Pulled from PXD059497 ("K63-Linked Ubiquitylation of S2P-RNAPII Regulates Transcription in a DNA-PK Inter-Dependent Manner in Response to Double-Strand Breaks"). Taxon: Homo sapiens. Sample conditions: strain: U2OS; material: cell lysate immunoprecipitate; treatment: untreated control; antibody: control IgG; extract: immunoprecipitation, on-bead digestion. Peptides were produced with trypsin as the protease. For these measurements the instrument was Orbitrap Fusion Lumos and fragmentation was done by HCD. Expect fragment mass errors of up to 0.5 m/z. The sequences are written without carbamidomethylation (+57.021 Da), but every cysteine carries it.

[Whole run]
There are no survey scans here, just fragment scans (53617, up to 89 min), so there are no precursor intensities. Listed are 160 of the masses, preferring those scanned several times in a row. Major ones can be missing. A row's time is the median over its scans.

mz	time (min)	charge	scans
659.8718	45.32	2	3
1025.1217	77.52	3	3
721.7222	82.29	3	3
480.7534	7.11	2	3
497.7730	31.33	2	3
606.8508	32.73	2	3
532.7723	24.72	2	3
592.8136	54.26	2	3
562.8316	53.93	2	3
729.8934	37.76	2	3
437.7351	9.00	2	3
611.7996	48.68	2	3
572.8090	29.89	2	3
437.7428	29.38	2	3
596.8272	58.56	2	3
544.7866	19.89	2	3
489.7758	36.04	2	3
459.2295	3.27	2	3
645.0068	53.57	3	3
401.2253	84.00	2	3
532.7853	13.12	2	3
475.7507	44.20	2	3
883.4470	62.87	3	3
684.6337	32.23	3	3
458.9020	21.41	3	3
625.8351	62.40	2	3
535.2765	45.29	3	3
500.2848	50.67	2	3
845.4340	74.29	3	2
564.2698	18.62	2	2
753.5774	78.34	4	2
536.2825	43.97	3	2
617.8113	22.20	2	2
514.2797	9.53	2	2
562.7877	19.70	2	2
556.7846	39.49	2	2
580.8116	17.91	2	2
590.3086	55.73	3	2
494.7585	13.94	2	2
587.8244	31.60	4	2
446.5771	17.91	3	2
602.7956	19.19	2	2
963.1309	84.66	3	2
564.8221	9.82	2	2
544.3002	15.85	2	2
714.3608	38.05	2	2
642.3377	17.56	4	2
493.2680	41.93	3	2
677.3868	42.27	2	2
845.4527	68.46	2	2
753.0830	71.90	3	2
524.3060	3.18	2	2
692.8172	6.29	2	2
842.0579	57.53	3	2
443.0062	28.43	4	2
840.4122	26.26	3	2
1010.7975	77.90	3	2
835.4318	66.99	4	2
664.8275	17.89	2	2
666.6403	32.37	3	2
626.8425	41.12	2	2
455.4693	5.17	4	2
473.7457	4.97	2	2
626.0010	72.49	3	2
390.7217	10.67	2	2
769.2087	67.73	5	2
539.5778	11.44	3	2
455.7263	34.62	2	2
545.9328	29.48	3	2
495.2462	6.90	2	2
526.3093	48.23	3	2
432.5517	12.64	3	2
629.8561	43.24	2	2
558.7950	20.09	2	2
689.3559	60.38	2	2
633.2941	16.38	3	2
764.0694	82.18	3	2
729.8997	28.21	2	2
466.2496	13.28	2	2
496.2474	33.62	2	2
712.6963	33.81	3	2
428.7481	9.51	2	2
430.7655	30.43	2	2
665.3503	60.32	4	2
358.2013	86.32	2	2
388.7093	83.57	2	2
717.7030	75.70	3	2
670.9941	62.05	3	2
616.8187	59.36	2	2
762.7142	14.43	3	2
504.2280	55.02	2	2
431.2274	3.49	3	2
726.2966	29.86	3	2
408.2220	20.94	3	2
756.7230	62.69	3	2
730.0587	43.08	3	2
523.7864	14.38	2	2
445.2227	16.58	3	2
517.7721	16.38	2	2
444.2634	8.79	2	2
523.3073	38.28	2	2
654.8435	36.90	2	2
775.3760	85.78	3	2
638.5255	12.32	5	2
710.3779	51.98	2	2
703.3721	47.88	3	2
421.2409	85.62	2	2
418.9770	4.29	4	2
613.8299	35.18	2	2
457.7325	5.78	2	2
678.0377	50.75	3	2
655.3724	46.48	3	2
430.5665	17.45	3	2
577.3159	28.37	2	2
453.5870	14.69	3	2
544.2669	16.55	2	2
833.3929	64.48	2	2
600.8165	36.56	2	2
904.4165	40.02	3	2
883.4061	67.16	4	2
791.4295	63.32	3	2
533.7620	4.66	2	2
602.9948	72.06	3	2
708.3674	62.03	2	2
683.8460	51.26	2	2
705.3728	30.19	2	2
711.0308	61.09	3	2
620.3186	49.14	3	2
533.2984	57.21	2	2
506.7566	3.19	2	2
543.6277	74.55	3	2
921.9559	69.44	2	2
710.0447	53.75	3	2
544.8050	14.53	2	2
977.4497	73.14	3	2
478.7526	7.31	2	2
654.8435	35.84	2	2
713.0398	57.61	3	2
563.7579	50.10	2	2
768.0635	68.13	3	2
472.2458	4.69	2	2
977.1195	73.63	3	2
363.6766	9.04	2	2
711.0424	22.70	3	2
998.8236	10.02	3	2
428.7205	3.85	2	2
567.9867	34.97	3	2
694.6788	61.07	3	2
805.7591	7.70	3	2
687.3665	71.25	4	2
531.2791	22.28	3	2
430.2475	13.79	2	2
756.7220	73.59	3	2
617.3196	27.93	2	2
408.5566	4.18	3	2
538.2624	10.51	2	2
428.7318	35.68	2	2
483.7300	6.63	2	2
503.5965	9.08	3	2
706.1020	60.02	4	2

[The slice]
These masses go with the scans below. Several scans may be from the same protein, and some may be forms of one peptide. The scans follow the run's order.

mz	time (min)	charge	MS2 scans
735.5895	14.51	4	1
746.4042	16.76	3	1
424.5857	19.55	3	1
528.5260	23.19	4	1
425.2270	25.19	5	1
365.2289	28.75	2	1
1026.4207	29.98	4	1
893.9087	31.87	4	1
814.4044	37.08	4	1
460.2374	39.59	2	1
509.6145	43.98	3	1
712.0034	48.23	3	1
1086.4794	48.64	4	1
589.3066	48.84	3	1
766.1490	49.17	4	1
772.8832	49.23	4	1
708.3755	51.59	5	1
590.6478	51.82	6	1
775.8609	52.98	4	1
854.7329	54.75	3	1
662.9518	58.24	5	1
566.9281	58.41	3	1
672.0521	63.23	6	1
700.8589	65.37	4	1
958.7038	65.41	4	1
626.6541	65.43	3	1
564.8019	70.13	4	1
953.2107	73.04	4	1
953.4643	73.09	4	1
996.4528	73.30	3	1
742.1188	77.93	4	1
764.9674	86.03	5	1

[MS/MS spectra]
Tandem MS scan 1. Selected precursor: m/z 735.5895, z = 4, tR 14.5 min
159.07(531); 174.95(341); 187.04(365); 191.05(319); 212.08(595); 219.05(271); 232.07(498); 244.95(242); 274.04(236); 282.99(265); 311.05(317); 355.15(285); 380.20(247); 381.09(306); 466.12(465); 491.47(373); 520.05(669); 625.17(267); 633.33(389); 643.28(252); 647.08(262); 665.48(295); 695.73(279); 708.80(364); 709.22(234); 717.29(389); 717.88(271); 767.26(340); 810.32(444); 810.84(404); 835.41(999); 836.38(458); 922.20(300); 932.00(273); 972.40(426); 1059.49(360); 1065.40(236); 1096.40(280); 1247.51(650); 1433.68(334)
Labelled peaks: no ion series assigned
Peptide: unidentified

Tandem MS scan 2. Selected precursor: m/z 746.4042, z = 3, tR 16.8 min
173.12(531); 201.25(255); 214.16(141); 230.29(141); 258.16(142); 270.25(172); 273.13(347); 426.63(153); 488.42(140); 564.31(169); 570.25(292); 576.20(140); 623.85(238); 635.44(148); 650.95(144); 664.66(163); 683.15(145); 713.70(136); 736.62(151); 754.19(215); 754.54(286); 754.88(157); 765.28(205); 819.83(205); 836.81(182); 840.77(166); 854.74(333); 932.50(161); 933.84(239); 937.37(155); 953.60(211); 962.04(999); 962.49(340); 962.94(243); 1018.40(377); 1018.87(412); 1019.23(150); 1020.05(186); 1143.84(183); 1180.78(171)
Labelled peaks: 173.12 -> a2 | 201.25 -> b2 | 214.16 -> y2-H2O | 570.25 -> y5 | 754.54 -> y14++ | 765.28 -> b16++ | 854.74 -> y16++ | 932.50 -> y8 | 933.84 -> y18++ | 962.04 -> y19++ | 1018.87 -> y20++
Peptide: SLLGSAAEPARGPPPQHPLQGR as its M+1 isotope (probable)

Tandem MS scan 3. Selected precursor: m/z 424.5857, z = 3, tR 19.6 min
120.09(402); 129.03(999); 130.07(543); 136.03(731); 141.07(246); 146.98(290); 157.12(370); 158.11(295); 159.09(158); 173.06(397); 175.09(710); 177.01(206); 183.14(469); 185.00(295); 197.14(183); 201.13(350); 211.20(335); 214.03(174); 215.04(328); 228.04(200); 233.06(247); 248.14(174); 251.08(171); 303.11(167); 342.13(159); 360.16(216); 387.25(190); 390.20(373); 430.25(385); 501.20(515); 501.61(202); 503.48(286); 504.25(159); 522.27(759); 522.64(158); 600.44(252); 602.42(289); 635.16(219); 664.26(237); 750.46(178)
Labelled peaks: 157.12 -> y1-H2O | 175.09 -> y1 | 228.04 -> b2 | 303.11 -> y2 | 387.25 -> y10+++ | 390.20 -> y3 | 503.48 -> y4 | 522.64 -> y9++ | 602.42 -> y5
Peptide: LNLNNTVLSKR (probable)

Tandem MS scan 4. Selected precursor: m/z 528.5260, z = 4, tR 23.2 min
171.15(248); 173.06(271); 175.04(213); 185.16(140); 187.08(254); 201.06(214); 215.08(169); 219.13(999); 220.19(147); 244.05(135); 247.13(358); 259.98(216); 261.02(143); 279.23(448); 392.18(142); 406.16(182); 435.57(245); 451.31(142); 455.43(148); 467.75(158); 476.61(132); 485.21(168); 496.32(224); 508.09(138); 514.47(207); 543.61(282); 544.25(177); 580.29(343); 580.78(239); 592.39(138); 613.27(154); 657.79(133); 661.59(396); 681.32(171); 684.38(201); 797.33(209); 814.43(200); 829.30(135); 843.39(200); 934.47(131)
Labelled peaks: 219.13 -> a2 | 247.13 -> b2 | 406.16 -> y3 | 467.75 -> y7++ | 580.29 -> b11-H2O++ | 613.27 -> b16+++ | 657.79 -> b12++ | 684.38 -> y5 | 797.33 -> y6 | 934.47 -> y7
Peptide: FVVTGSKDETIHIYDMKK (probable)

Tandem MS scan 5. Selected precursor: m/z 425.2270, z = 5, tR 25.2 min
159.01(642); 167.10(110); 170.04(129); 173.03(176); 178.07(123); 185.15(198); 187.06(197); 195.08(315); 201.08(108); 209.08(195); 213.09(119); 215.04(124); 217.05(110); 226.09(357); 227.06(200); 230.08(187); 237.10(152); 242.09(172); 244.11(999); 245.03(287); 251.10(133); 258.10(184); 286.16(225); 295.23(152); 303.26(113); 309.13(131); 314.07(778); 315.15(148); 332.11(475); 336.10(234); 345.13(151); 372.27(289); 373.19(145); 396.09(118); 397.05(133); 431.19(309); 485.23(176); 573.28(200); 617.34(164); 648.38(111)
Labelled peaks: 159.01 -> imm(W) | 167.10 -> a2 | 195.08 -> b2 | 226.09 -> y2-H2O | 244.11 -> y2 | 309.13 -> b5++ | 314.07 -> b3-H2O | 332.11 -> b3 | 372.27 -> y3 | 431.19 -> b4 | 485.23 -> y4 | 617.34 -> b5 | 648.38 -> y5
Peptide: GHHVWVTKDELGDYLKPK (confident)

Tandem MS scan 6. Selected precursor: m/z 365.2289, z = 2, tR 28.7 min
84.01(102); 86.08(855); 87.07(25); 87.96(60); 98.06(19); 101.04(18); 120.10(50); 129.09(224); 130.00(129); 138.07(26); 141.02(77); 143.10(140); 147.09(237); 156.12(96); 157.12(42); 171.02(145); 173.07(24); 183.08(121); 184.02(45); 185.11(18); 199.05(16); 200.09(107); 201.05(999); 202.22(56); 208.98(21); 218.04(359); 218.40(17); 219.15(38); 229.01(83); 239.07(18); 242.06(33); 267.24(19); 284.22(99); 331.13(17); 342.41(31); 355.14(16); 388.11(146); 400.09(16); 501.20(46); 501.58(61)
Labelled peaks: 86.08 -> imm(L/I) | 87.96 -> a1 | 129.09 -> y1-H2O | 147.09 -> y1 | 200.09 -> y2-H2O | 201.05 -> a2 | 218.04 -> y2 | 229.01 -> b2 | 388.11 -> y4 | 501.20 -> y5
Peptide: DLIGIAK (likely)

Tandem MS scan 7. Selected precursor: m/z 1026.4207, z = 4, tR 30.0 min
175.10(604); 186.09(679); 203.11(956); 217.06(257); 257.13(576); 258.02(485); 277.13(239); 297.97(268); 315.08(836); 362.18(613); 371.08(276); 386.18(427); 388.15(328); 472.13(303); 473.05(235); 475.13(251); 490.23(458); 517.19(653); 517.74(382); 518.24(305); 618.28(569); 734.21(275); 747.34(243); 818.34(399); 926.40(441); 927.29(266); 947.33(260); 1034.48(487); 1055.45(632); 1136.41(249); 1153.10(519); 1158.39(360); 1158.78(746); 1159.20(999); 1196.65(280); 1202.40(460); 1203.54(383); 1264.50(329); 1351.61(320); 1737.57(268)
Labelled peaks: 175.10 -> a2 | 203.11 -> b2 | 257.13 -> y2-H2O | 362.18 -> y3 | 371.08 -> b4-NH3 | 388.15 -> b4 | 490.23 -> y4 | 517.19 -> b5 | 517.74 -> y9++ | 618.28 -> y5 | 734.21 -> y13++ | 747.34 -> y6 | 818.34 -> y7 | 926.40 -> y24+++ | 947.33 -> y8 | 1034.48 -> y9 | 1136.41 -> y20++ | 1158.78 -> y30+++ | 1196.65 -> b21++ or y31+++ | 1264.50 -> y11 | 1351.61 -> y12 | 1737.57 -> y30++
Peptide: MAGQEIPEEGREVEEFSEDDDEDDSDDSEAEKQSQK (probable)

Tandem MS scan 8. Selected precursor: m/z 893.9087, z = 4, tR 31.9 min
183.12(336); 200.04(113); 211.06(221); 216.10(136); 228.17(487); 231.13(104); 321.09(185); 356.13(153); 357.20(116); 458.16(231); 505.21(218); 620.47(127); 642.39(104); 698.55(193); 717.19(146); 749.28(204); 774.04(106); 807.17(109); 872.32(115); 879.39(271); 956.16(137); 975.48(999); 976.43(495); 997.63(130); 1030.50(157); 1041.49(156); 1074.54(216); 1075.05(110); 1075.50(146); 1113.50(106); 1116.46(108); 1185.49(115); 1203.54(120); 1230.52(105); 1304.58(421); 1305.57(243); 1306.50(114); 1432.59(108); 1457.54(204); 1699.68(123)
Labelled peaks: 200.04 -> a2 | 211.06 -> b2-NH3 | 216.10 -> y2-H2O | 228.17 -> b2 | 321.09 -> y3 | 505.21 -> y5 | 620.47 -> y6 | 717.19 -> y13++ | 749.28 -> y7 | 975.48 -> y9 | 976.43 -> y9 isotope | 1074.54 -> y10 | 1185.49 -> b20++ or y11-H2O | 1203.54 -> y11 | 1304.58 -> y12 | 1305.57 -> y12 isotope | 1432.59 -> y13 or b12-NH3
Peptide: LNTNQGEYEREDNYGEDIKTEVPEEDALSSK (probable)

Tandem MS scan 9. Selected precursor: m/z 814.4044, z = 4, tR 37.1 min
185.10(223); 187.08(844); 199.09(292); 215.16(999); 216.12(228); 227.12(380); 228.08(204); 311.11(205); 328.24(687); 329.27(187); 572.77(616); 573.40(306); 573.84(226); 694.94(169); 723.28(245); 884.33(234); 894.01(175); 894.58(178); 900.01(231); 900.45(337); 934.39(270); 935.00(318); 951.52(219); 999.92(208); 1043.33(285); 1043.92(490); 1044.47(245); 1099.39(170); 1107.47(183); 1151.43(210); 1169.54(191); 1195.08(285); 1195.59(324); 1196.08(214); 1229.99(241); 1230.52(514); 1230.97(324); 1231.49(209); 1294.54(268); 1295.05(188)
Labelled peaks: 187.08 -> a2 | 215.16 -> b2 | 328.24 -> b3 | 572.77 -> y10++ | 884.33 -> y15++ | 900.45 -> b24+++ | 934.39 -> y16++ or b17++ | 999.92 -> y17++ | 1043.92 -> y18++ | 1107.47 -> y19++ | 1151.43 -> y20++ | 1169.54 -> b11 | 1230.52 -> y22++ | 1294.54 -> y23++
Peptide: TLLLVQQASSQSMTYSEKDERESSLPNGR (probable)

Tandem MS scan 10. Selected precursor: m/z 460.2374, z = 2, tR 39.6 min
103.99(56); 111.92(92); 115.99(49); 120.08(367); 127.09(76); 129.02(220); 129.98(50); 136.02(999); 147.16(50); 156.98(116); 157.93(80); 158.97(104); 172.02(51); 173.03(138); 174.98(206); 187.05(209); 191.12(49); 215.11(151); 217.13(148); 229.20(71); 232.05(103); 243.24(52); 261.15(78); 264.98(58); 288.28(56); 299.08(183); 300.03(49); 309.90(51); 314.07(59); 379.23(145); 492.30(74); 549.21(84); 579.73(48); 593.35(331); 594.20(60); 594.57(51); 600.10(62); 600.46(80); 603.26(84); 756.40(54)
Labelled peaks: 120.08 -> imm(F) | 174.98 -> y1 | 215.11 -> y2-NH3 | 232.05 -> y2 | 299.08 -> a2 | 379.23 -> y3 | 492.30 -> y4 | 593.35 -> y5 | 594.20 -> y5 isotope | 756.40 -> y6
Peptide: YYTLFGR (confident)

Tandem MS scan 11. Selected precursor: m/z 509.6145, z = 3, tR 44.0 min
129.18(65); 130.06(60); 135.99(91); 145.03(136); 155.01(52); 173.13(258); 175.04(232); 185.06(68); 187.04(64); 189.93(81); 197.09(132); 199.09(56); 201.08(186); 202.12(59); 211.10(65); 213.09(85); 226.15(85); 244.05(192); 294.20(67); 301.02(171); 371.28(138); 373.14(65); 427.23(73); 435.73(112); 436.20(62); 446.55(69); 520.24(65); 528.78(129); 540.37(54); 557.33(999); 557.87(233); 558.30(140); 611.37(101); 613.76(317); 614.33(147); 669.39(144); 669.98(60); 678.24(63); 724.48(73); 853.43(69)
Labelled peaks: 145.03 -> a2 | 155.01 -> b2-H2O | 173.13 -> b2 | 175.04 -> y1 | 301.02 -> b3 | 371.28 -> y6++ | 435.73 -> y7++ | 528.78 -> y9++ | 540.37 -> y4-NH3 | 557.33 -> y4 | 611.37 -> y5-NH3 | 613.76 -> y11++ | 669.39 -> y12-NH3++ or y12-H2O++ | 724.48 -> y6-NH3 | 853.43 -> y7-NH3
Peptide: GDQLGGEELALLRR (confident)

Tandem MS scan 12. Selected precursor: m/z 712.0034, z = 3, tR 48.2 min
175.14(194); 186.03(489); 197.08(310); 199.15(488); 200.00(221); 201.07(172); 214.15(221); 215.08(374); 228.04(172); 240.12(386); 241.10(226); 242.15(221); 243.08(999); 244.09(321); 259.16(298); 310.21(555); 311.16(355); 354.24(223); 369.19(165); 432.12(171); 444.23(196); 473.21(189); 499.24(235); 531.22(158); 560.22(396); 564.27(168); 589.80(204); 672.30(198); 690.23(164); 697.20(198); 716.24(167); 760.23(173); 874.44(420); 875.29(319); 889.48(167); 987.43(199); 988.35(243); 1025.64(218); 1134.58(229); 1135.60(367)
Labelled peaks: 215.08 -> a3 | 243.08 -> b3 | 310.21 -> y2 | 473.21 -> y3 | 560.22 -> y4 | 672.30 -> y5-NH3 | 760.23 -> y6 | 874.44 -> y7 | 987.43 -> y8 | 1134.58 -> y9
Peptide: GGQLEEEEKFLNAESYYK (confident)

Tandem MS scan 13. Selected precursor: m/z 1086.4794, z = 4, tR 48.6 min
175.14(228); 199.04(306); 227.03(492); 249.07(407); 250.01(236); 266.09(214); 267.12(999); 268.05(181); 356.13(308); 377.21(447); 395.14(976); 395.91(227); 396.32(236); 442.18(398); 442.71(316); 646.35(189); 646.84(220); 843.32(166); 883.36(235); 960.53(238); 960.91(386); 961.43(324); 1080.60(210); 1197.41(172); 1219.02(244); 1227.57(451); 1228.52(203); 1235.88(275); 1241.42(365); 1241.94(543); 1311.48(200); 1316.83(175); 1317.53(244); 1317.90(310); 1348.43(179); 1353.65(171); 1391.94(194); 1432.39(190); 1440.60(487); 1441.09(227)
Labelled peaks: 175.14 -> y1 | 249.07 -> b2-H2O | 267.12 -> b2 | 377.21 -> b3-H2O | 395.14 -> b3 | 442.18 -> y6++ | 883.36 -> y6 | 960.91 -> y22+++ | 1241.42 -> y29+++ | 1316.83 -> y31+++ | 1317.53 -> b11-H2O or b22-H2O++ | 1391.94 -> y21++ | 1440.60 -> y22++
Peptide: EHQPEPEEETEQPTLDYNDQIEREDYEDFEYIRR as its M+1 isotope (unlikely); else EHQPEPEEETEQPTLDYN(deam)DQIEREDYEDFEYIRR (unlikely)

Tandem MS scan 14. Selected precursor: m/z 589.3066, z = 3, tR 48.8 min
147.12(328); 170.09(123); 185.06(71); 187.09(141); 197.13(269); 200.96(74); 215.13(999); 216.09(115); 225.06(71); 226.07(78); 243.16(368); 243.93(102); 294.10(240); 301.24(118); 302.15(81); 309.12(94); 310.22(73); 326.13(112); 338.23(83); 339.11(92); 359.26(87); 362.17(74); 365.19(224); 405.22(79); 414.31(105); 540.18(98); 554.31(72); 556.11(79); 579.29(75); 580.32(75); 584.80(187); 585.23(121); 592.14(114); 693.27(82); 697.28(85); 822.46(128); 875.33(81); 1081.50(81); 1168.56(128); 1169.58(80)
Labelled peaks: 147.12 -> y1 | 215.13 -> a2 | 225.06 -> b2-H2O | 226.07 -> b2-NH3 | 243.16 -> b2 | 294.10 -> y2 | 338.23 -> b3-H2O | 365.19 -> y3 | 556.11 -> y9++ | 579.29 -> y5 | 580.32 -> b5-H2O | 584.80 -> y10++ | 697.28 -> y12-NH3++ or y12-H2O++ | 822.46 -> y7 | 1168.56 -> y10
Peptide: ELIEIGCEDKTLAFK (confident)

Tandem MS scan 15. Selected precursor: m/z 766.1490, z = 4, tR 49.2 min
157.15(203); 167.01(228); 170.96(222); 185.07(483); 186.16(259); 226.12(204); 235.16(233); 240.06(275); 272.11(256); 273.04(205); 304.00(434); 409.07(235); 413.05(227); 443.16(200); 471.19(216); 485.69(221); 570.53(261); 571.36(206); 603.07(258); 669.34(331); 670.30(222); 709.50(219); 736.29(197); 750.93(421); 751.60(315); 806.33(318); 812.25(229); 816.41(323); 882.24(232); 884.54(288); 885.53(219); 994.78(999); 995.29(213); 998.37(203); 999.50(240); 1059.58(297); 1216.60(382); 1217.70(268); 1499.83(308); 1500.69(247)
Labelled peaks: 272.11 -> y2 | 669.34 -> y6 | 812.25 -> b8 | 816.41 -> y7 | 882.24 -> b9-NH3 | 998.37 -> b10 | 1216.60 -> y11 | 1217.70 -> y11 isotope | 1499.83 -> y14 | 1500.69 -> y14 isotope
Peptide: KYGGPPPDSVYSGQQPSVGTEIFVGKIPR as its M+1 isotope (likely)

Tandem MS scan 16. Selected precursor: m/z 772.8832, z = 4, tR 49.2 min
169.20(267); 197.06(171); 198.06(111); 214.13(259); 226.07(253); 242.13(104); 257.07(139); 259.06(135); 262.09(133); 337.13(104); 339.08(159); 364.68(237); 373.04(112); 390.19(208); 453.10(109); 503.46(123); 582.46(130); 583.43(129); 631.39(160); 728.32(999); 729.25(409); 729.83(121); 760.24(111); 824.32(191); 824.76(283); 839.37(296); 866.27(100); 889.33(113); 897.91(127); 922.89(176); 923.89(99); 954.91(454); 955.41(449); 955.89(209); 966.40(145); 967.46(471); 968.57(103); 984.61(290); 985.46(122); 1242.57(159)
Labelled peaks: 214.13 -> a2 | 242.13 -> b2 | 259.06 -> y2-NH3 | 337.13 -> b3-H2O | 364.68 -> y6++ | 390.19 -> y3 | 503.46 -> y4 | 631.39 -> y5 | 728.32 -> y6 | 729.25 -> y6 isotope | 760.24 -> b12++ | 824.76 -> b13++ | 839.37 -> y7-NH3 | 897.91 -> b14++ | 954.91 -> b15++ | 966.40 -> y8-H2O | 967.46 -> y8-NH3 | 968.57 -> y8-NH3 isotope | 984.61 -> y8 | 985.46 -> y8 isotope | 1242.57 -> b10
Peptide: QIIRDMEKLDEM(ox)EFNPVQQPQLNEK (likely); else QIIRDM(ox)EKLDEMEFNPVQQPQLNEK (unlikely)

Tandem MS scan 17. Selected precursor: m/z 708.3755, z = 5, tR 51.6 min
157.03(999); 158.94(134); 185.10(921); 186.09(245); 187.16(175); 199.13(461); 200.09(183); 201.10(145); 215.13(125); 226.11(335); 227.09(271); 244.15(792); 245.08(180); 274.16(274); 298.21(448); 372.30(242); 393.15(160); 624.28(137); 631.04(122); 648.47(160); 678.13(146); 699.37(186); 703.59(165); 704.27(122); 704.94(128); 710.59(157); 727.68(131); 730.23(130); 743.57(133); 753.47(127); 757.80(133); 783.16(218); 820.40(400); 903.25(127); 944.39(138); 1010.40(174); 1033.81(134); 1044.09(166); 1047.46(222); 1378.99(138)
Against scan 5, this peptide measures about 1415.74 Da heavier. The peaks in common include scan 5's y2, y3 and y5.
Labelled peaks: 157.03 -> a2 | 158.94 -> imm(W) | 185.10 -> b2 | 226.11 -> y2-H2O | 244.15 -> y2 | 298.21 -> b3 | 372.30 -> y3 | 648.47 -> y5 | 704.94 -> precursor-H2O^5 | 753.47 -> y13++ | 820.40 -> y7 | 903.25 -> y24+++
Peptide: ALLLTGDFSQAGNKGHHVWVTKDELGDYLKPK (probable)

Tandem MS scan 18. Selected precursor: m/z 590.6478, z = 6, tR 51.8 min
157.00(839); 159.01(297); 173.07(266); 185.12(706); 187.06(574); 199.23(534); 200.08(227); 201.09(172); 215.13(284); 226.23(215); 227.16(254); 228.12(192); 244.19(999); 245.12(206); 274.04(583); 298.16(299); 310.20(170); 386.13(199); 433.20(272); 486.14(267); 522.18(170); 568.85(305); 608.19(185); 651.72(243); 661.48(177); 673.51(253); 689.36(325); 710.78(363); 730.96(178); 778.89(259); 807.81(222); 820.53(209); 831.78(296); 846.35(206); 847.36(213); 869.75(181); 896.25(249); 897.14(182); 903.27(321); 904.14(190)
Labelled peaks: 157.00 -> a2 | 159.01 -> imm(W) | 185.12 -> b2 | 226.23 -> y2-H2O | 227.16 -> y2-NH3 | 244.19 -> y2 | 298.16 -> b3 | 689.36 -> y17+++ | 820.53 -> y7 | 896.25 -> y15++ | 903.27 -> y24+++
Peptide: ALLLTGDFSQAGNKGHHVWVTKDELGDYLKPK as its M+1 isotope (probable)

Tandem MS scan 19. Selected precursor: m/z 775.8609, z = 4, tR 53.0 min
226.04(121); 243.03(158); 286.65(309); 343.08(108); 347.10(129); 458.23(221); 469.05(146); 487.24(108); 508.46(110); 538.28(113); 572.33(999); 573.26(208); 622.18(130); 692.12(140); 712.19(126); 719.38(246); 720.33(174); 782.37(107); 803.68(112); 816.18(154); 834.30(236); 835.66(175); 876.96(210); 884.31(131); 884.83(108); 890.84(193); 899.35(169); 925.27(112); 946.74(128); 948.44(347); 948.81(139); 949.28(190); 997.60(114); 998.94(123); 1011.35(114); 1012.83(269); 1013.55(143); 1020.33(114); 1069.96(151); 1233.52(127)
Labelled peaks: 226.04 -> b2-H2O | 286.65 -> y5++ | 347.10 -> y3 | 458.23 -> y4-NH3 or a5 | 572.33 -> y5 | 573.26 -> y5 isotope | 712.19 -> b7-NH3 | 719.38 -> y6 | 816.18 -> b8 | 834.30 -> y7 | 899.35 -> b15++ | 948.44 -> y8 | 1020.33 -> b17++ | 1069.96 -> y17++
Peptide: QDGGQNESFKRYEEELEINDFPQTAR (probable)

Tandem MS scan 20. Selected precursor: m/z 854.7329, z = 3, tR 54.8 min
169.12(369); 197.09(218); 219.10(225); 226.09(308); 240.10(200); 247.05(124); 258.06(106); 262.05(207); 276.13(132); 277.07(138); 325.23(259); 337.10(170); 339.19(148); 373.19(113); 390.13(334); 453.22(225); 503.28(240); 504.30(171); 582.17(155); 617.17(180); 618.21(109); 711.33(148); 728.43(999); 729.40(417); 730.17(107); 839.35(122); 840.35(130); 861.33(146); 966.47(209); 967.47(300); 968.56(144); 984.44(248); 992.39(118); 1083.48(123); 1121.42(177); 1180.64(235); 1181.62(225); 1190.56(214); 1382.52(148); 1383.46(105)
Labelled peaks: 219.10 -> a2 | 247.05 -> b2 | 258.06 -> y2-H2O | 276.13 -> y2 | 373.19 -> y3-NH3 | 390.13 -> y3 | 503.28 -> y4 | 617.17 -> b5 | 711.33 -> y6-NH3 | 728.43 -> y6 | 729.40 -> y6 isotope | 839.35 -> y7-NH3 | 861.33 -> b7 | 966.47 -> b16++ or y8-H2O | 967.47 -> y8-NH3 | 968.56 -> y8-NH3 isotope | 984.44 -> y8 | 992.39 -> b8 | 1083.48 -> y9 | 1121.42 -> b9 | 1180.64 -> y10 | 1382.52 -> b11 | 1383.46 -> b11 isotope
Peptide: DMEKLDEMEFNPVQQPQLNEK (confident)

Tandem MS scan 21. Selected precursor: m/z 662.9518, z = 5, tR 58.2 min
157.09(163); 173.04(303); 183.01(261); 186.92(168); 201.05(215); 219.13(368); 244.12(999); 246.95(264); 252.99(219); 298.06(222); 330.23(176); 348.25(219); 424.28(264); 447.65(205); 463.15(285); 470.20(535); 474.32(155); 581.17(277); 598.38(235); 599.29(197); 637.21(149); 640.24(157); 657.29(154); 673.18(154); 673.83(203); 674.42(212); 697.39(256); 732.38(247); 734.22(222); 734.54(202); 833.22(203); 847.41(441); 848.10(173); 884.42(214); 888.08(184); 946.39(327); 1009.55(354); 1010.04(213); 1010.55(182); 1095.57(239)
Labelled peaks: 244.12 -> y2 | 330.23 -> b3-H2O | 348.25 -> b3 | 424.28 -> b8++ | 463.15 -> b4 | 470.20 -> y4 | 598.38 -> y5 | 697.39 -> y6 | 732.38 -> b7 | 847.41 -> b8 | 884.42 -> y23+++ | 946.39 -> b9 | 1009.55 -> y17++
Peptide: LPHDPTADVFVTPAEEKPIEIQWVKPEPK (probable)

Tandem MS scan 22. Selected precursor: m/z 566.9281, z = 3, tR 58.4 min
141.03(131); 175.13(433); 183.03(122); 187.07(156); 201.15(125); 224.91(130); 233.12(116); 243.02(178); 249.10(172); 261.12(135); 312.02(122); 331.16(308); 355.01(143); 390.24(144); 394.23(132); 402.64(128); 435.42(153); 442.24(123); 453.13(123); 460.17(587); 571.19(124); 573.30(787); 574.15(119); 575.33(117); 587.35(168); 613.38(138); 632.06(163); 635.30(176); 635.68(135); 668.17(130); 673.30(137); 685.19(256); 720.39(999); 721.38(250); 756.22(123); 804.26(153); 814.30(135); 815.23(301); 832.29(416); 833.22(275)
Labelled peaks: 175.13 -> y1 | 331.16 -> y3 | 355.01 -> b3 | 442.24 -> y4-H2O or b4 | 460.17 -> y4 | 571.19 -> b5 | 573.30 -> y5 | 574.15 -> y5 isotope | 668.17 -> b6-NH3 | 673.30 -> y11++ | 685.19 -> b6 | 720.39 -> y6 | 721.38 -> y6 isotope | 814.30 -> b7-H2O | 832.29 -> b7 | 833.22 -> b7 isotope
Peptide: CGHSENFFFIEVGR (confident)

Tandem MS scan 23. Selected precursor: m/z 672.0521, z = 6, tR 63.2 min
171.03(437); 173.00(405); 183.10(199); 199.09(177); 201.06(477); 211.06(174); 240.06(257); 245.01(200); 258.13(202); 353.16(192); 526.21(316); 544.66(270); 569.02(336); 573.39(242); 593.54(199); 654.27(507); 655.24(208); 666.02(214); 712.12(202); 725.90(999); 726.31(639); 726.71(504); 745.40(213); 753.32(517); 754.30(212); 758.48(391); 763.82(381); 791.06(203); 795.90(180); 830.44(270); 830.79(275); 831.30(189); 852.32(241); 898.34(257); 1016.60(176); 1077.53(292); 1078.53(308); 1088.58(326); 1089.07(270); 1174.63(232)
Labelled peaks: 171.03 -> b2 | 240.06 -> b3-H2O | 258.13 -> b3 | 353.16 -> b4-H2O | 526.21 -> y4 | 654.27 -> y5 | 655.24 -> y5 isotope | 753.32 -> y6 | 754.30 -> y6 isotope | 852.32 -> y7 | 1016.60 -> b31+++ | 1077.53 -> y9 | 1078.53 -> b21++ | 1174.63 -> y10
Peptide: AVSILPLLGHGVPRLPPGRKPPGPPPGPPPPQVVQMYGR as its M+1 isotope (probable)

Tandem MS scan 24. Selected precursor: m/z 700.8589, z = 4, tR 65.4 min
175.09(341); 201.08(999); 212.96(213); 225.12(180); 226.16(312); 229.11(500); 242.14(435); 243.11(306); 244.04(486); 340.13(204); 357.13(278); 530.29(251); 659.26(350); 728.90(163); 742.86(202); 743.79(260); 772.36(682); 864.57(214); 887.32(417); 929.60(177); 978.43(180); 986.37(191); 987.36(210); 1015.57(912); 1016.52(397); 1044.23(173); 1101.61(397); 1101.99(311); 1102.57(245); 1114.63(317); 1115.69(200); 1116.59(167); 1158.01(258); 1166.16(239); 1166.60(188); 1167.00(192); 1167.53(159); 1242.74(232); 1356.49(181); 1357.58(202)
Labelled peaks: 175.09 -> y1 | 225.12 -> b2-NH3 | 242.14 -> b2 | 340.13 -> b3-NH3 | 357.13 -> b3 | 530.29 -> y4 | 659.26 -> y5 | 742.86 -> y12++ | 772.36 -> y6 | 887.32 -> y7 | 929.60 -> y15++ | 986.37 -> y16++ | 1015.57 -> y8 | 1016.52 -> y8 isotope | 1101.61 -> y18++ | 1114.63 -> y9 | 1115.69 -> y9 isotope | 1166.16 -> y19++ | 1242.74 -> y10 | 1356.49 -> y11
Peptide: IQDLETENMELKNKVQDLENQLR (confident)

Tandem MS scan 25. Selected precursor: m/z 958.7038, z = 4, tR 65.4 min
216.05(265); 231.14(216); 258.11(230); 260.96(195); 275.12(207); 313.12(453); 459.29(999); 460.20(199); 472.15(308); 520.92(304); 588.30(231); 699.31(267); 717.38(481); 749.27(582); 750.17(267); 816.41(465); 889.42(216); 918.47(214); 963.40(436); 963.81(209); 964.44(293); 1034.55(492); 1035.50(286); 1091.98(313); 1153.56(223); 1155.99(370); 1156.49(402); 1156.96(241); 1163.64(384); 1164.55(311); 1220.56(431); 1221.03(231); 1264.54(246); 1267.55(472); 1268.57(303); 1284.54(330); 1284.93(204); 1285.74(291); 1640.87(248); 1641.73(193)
Labelled peaks: 258.11 -> y2-NH3 | 275.12 -> y2 | 459.29 -> y4 | 460.20 -> y4 isotope | 472.15 -> b8++ | 520.92 -> b9++ | 588.30 -> y5 | 699.31 -> y6-H2O | 717.38 -> y6 | 749.27 -> b6 | 750.17 -> b6 isotope | 816.41 -> y7 | 889.42 -> b15++ | 963.40 -> y8 | 963.81 -> y25+++ | 1034.55 -> y9 | 1035.50 -> y9 isotope | 1091.98 -> b19++ | 1153.56 -> b10 | 1156.49 -> b20++ | 1163.64 -> y10 | 1164.55 -> y10 isotope | 1221.03 -> y31+++ | 1264.54 -> y11 | 1267.55 -> b11 | 1268.57 -> b11 isotope | 1284.54 -> b22++ | 1640.87 -> b14 | 1641.73 -> b14 isotope
Peptide: N(deam)GSFWRPPPLNPYLHGMSEEQETEAFVEEPSKK (probable)

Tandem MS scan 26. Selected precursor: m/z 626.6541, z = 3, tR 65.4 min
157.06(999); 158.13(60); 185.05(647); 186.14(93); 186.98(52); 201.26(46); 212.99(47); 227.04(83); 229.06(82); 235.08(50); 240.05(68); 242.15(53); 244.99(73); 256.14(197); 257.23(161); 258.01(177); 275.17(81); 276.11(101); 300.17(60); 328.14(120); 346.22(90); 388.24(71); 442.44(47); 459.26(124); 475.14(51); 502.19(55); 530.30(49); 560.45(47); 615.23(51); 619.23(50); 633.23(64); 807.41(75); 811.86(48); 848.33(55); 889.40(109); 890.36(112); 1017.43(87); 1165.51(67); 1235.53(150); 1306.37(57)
Labelled peaks: 157.06 -> a2 | 185.05 -> b2 | 256.14 -> b3 | 275.17 -> y2 | 388.24 -> y3 | 459.26 -> y4 | 633.23 -> y11++ | 811.86 -> y14++ | 889.40 -> y8 | 1017.43 -> y9
Peptide: ALALDETFKDAEDALQK (confident)

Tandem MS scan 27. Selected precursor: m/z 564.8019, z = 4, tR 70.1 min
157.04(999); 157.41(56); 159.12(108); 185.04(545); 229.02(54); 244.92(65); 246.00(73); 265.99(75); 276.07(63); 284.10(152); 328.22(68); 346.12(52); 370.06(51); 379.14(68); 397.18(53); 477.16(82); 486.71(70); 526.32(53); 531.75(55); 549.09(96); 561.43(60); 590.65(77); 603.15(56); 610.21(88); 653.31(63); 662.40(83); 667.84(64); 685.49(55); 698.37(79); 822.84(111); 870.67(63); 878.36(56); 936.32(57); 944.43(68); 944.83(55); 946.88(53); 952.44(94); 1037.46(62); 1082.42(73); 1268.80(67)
Compared with scan 26, the neutral mass is about 378.24 Da heavier. Shared peaks include scan 26's b2. Shifted by that mass, divided by the ion's charge: that scan's y2 to 653.31 (y5 here), y11++ to 822.84 (y14++ here).
Labelled peaks: 157.04 -> a2 | 185.04 -> b2 | 265.99 -> y2-H2O | 284.10 -> y2 | 397.18 -> y3 | 477.16 -> y8++ | 549.09 -> y14+++ | 653.31 -> y5 | 667.84 -> y17+++ | 698.37 -> y12++ | 822.84 -> y14++ | 944.43 -> y16++ | 952.44 -> y8
Peptide: ALALDETFKDAEDALQKLHK (probable)

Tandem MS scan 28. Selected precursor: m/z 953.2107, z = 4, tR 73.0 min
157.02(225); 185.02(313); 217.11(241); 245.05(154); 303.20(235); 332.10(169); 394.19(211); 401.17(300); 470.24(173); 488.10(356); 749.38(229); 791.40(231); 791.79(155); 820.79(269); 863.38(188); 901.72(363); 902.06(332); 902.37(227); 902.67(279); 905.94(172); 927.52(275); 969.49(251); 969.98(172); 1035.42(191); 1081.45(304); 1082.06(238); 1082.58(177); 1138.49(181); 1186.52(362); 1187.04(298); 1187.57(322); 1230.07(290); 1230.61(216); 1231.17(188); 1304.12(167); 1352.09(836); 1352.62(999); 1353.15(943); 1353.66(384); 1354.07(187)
Labelled peaks: 157.02 -> a2 or y1-H2O | 185.02 -> b2 | 470.24 -> b5-H2O | 488.10 -> b5 | 749.38 -> y7 | 791.40 -> y22+++ | 820.79 -> y23+++ | 863.38 -> b8 | 901.72 -> y25+++ | 905.94 -> y17++ | 969.49 -> y18++ | 1035.42 -> y10 | 1081.45 -> y20++ | 1138.49 -> y21++ | 1186.52 -> y22++ | 1230.07 -> y23++ | 1304.12 -> y24++ | 1352.62 -> y25++
Peptide: SPSTDIFDMIPFSPISHQSSMPTRN(deam)GTQPPPVPSR (unlikely)

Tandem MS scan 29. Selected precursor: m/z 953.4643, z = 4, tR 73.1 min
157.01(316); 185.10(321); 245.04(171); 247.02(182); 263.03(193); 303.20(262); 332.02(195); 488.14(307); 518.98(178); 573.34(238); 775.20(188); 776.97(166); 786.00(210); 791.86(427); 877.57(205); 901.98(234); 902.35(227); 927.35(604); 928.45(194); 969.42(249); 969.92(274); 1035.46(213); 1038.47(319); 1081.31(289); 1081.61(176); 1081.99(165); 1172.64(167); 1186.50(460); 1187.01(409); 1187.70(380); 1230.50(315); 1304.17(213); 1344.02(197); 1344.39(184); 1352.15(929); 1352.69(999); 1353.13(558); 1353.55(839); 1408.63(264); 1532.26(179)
Labelled peaks: 157.01 -> a2 | 185.10 -> b2 | 488.14 -> b5 | 573.34 -> a6 | 791.86 -> y22+++ | 877.57 -> y8 | 901.98 -> y25+++ | 969.92 -> y18++ | 1035.46 -> y10 | 1038.47 -> y19++ | 1081.31 -> y20++ | 1186.50 -> y22++ | 1230.50 -> y23++ | 1352.15 -> y25++ | 1408.63 -> y26++
Peptide: SPSTDIFDMIPFSPISHQSSMPTRN(deam)GTQPPPVPSR as its M+1 isotope (possible)

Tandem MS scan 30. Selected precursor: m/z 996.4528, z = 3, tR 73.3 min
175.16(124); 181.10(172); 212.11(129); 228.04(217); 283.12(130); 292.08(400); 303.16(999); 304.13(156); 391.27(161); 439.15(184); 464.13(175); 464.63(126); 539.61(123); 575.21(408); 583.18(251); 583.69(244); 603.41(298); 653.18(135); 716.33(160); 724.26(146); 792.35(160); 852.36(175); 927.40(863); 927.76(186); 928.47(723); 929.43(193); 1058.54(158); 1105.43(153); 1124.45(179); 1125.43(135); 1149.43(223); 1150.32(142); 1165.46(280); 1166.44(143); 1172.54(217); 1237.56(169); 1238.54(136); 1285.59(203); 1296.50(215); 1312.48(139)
Labelled peaks: no ion series assigned
Peptide: unassigned

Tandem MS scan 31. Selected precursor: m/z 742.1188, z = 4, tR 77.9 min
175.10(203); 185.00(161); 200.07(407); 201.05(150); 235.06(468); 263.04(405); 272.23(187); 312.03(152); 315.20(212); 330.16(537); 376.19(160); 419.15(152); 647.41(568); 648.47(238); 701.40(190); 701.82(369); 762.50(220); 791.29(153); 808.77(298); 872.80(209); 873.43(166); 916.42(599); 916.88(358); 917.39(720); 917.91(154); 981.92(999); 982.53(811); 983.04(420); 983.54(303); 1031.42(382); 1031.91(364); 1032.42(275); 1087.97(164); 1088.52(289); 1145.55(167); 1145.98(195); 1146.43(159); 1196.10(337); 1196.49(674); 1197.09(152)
Labelled peaks: 175.10 -> y1 | 200.07 -> b2 | 315.20 -> b3 | 647.41 -> y5 | 648.47 -> y5 isotope | 701.40 -> y11++ | 762.50 -> y6 | 791.29 -> b7 | 808.77 -> y13++ | 872.80 -> y14++ | 916.42 -> y15++ | 981.92 -> y16++ | 1031.42 -> y17++ | 1088.52 -> y18++ | 1145.98 -> y19++ | 1196.49 -> y20++
Peptide: AKDFLTDLVMSEVDRCGEHDVLIFR (confident)

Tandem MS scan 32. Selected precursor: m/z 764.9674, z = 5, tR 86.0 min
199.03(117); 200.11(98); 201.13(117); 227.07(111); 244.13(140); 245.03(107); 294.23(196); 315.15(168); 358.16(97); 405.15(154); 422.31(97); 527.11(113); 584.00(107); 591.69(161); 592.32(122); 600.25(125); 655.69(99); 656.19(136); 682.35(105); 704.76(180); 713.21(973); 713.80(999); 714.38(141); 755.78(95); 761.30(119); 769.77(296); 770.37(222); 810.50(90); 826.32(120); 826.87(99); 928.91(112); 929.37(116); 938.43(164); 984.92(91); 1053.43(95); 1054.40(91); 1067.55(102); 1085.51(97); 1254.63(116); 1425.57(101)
Labelled peaks: 294.23 -> y2 | 315.15 -> b3 | 405.15 -> b7++ or y3-NH3 | 422.31 -> y3 | 527.11 -> b9++ | 591.69 -> b10++ | 655.69 -> b11++ or b17+++ | 682.35 -> y5 | 713.21 -> b12++ | 769.77 -> b13++ | 810.50 -> y6 | 826.32 -> b14++ | 928.91 -> y14++ | 938.43 -> b8 or y7 | 1053.43 -> b9 | 1067.55 -> y8 | 1085.51 -> y17++ | 1425.57 -> b12
Peptide: KADLHDEEDEQDILLAQDLEDMWEQKFLQFK as its M+1 isotope (confident)

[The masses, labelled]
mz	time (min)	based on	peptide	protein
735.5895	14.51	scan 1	unknown	-
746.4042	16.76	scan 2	SLLGSAAEPARGPPPQHPLQGR as its M+1 isotope	TTC14
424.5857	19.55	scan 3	LNLNNTVLSKR	EPRS1
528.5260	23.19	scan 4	FVVTGSKDETIHIYDMKK	PAK1IP1
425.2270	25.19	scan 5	GHHVWVTKDELGDYLKPK	MRPL46
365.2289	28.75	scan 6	DLIGIAK (uncertain)	DDX46, if the peptide is right
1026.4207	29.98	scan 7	MAGQEIPEEGREVEEFSEDDDEDDSDDSEAEKQSQK	WBP11
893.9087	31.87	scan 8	LNTNQGEYEREDNYGEDIKTEVPEEDALSSK	TTC14
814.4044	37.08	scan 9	TLLLVQQASSQSMTYSEKDERESSLPNGR	RASAL2
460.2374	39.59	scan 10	YYTLFGR	EPRS1
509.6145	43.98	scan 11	GDQLGGEELALLRR	TNFAIP8L1
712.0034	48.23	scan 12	GGQLEEEEKFLNAESYYK	TTC14
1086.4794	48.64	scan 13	EHQPEPEEETEQPTLDYNDQIEREDYEDFEYIRR as its M+1 isotope (only a guess)	AEBP1, if the peptide is right
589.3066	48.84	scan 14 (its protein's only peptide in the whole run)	ELIEIGCEDKTLAFK	MLH1 (rests on one peptide)
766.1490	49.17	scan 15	KYGGPPPDSVYSGQQPSVGTEIFVGKIPR as its M+1 isotope (uncertain)	SYNCRIP, if the peptide is right
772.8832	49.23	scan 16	QIIRDMEKLDEM(ox)EFNPVQQPQLNEK (site uncertain)	WBP11
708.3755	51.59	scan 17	ALLLTGDFSQAGNKGHHVWVTKDELGDYLKPK	MRPL46
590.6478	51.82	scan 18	ALLLTGDFSQAGNKGHHVWVTKDELGDYLKPK as its M+1 isotope	MRPL46
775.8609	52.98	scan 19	QDGGQNESFKRYEEELEINDFPQTAR	DDX46
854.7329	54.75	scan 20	DMEKLDEMEFNPVQQPQLNEK	WBP11
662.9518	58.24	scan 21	LPHDPTADVFVTPAEEKPIEIQWVKPEPK	BRIX1
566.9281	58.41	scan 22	CGHSENFFFIEVGR	IRS1
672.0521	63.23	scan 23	AVSILPLLGHGVPRLPPGRKPPGPPPGPPPPQVVQMYGR as its M+1 isotope	WBP11
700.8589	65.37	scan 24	IQDLETENMELKNKVQDLENQLR	GULP1
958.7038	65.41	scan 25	N(deam)GSFWRPPPLNPYLHGMSEEQETEAFVEEPSKK	U2SURP
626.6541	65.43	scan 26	ALALDETFKDAEDALQK	TTC14
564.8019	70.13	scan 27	ALALDETFKDAEDALQKLHK	TTC14
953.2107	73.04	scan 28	SPSTDIFDMIPFSPISHQSSMPTRN(deam)GTQPPPVPSR (only a guess)	GULP1, if the peptide is right
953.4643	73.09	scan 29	SPSTDIFDMIPFSPISHQSSMPTRN(deam)GTQPPPVPSR as its M+1 isotope (uncertain)	GULP1, if the peptide is right
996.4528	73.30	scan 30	unknown	-
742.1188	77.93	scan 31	AKDFLTDLVMSEVDRCGEHDVLIFR	RASAL2
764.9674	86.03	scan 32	KADLHDEEDEQDILLAQDLEDMWEQKFLQFK as its M+1 isotope	MRPL46

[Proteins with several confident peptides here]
- Scans 2, 8, 12, 26 and 27: 5 peptides of Tetratricopeptide repeat protein 14 (TTC14, Q96N46). These scans cover residues 33-54, 389-406, 408-427 and 705-735 of its 770 residues.
- Scans 3 and 10: 2 peptides of Bifunctional glutamate/proline--tRNA ligase (EPRS1, P07814). These scans cover residues 426-436 and 1504-1510 of its 1512 residues.
- Scans 5, 17, 18 and 32: 3 peptides of Large ribosomal subunit protein mL46 (MRPL46, Q9H2W6). These scans cover residues 102-132 and 236-267 of its 279 residues.
- Scans 7, 16, 20 and 23: 4 peptides of WW domain-binding protein 11 (WBP11, Q9Y2W2). These scans cover residues 52-76, 179-217 and 337-372 of its 641 residues.
- Scans 9 and 31: 2 peptides of Ras GTPase-activating protein nGAP (RASAL2, Q9UJF2). These scans cover residues 345-369 and 677-705 of its 1139 residues.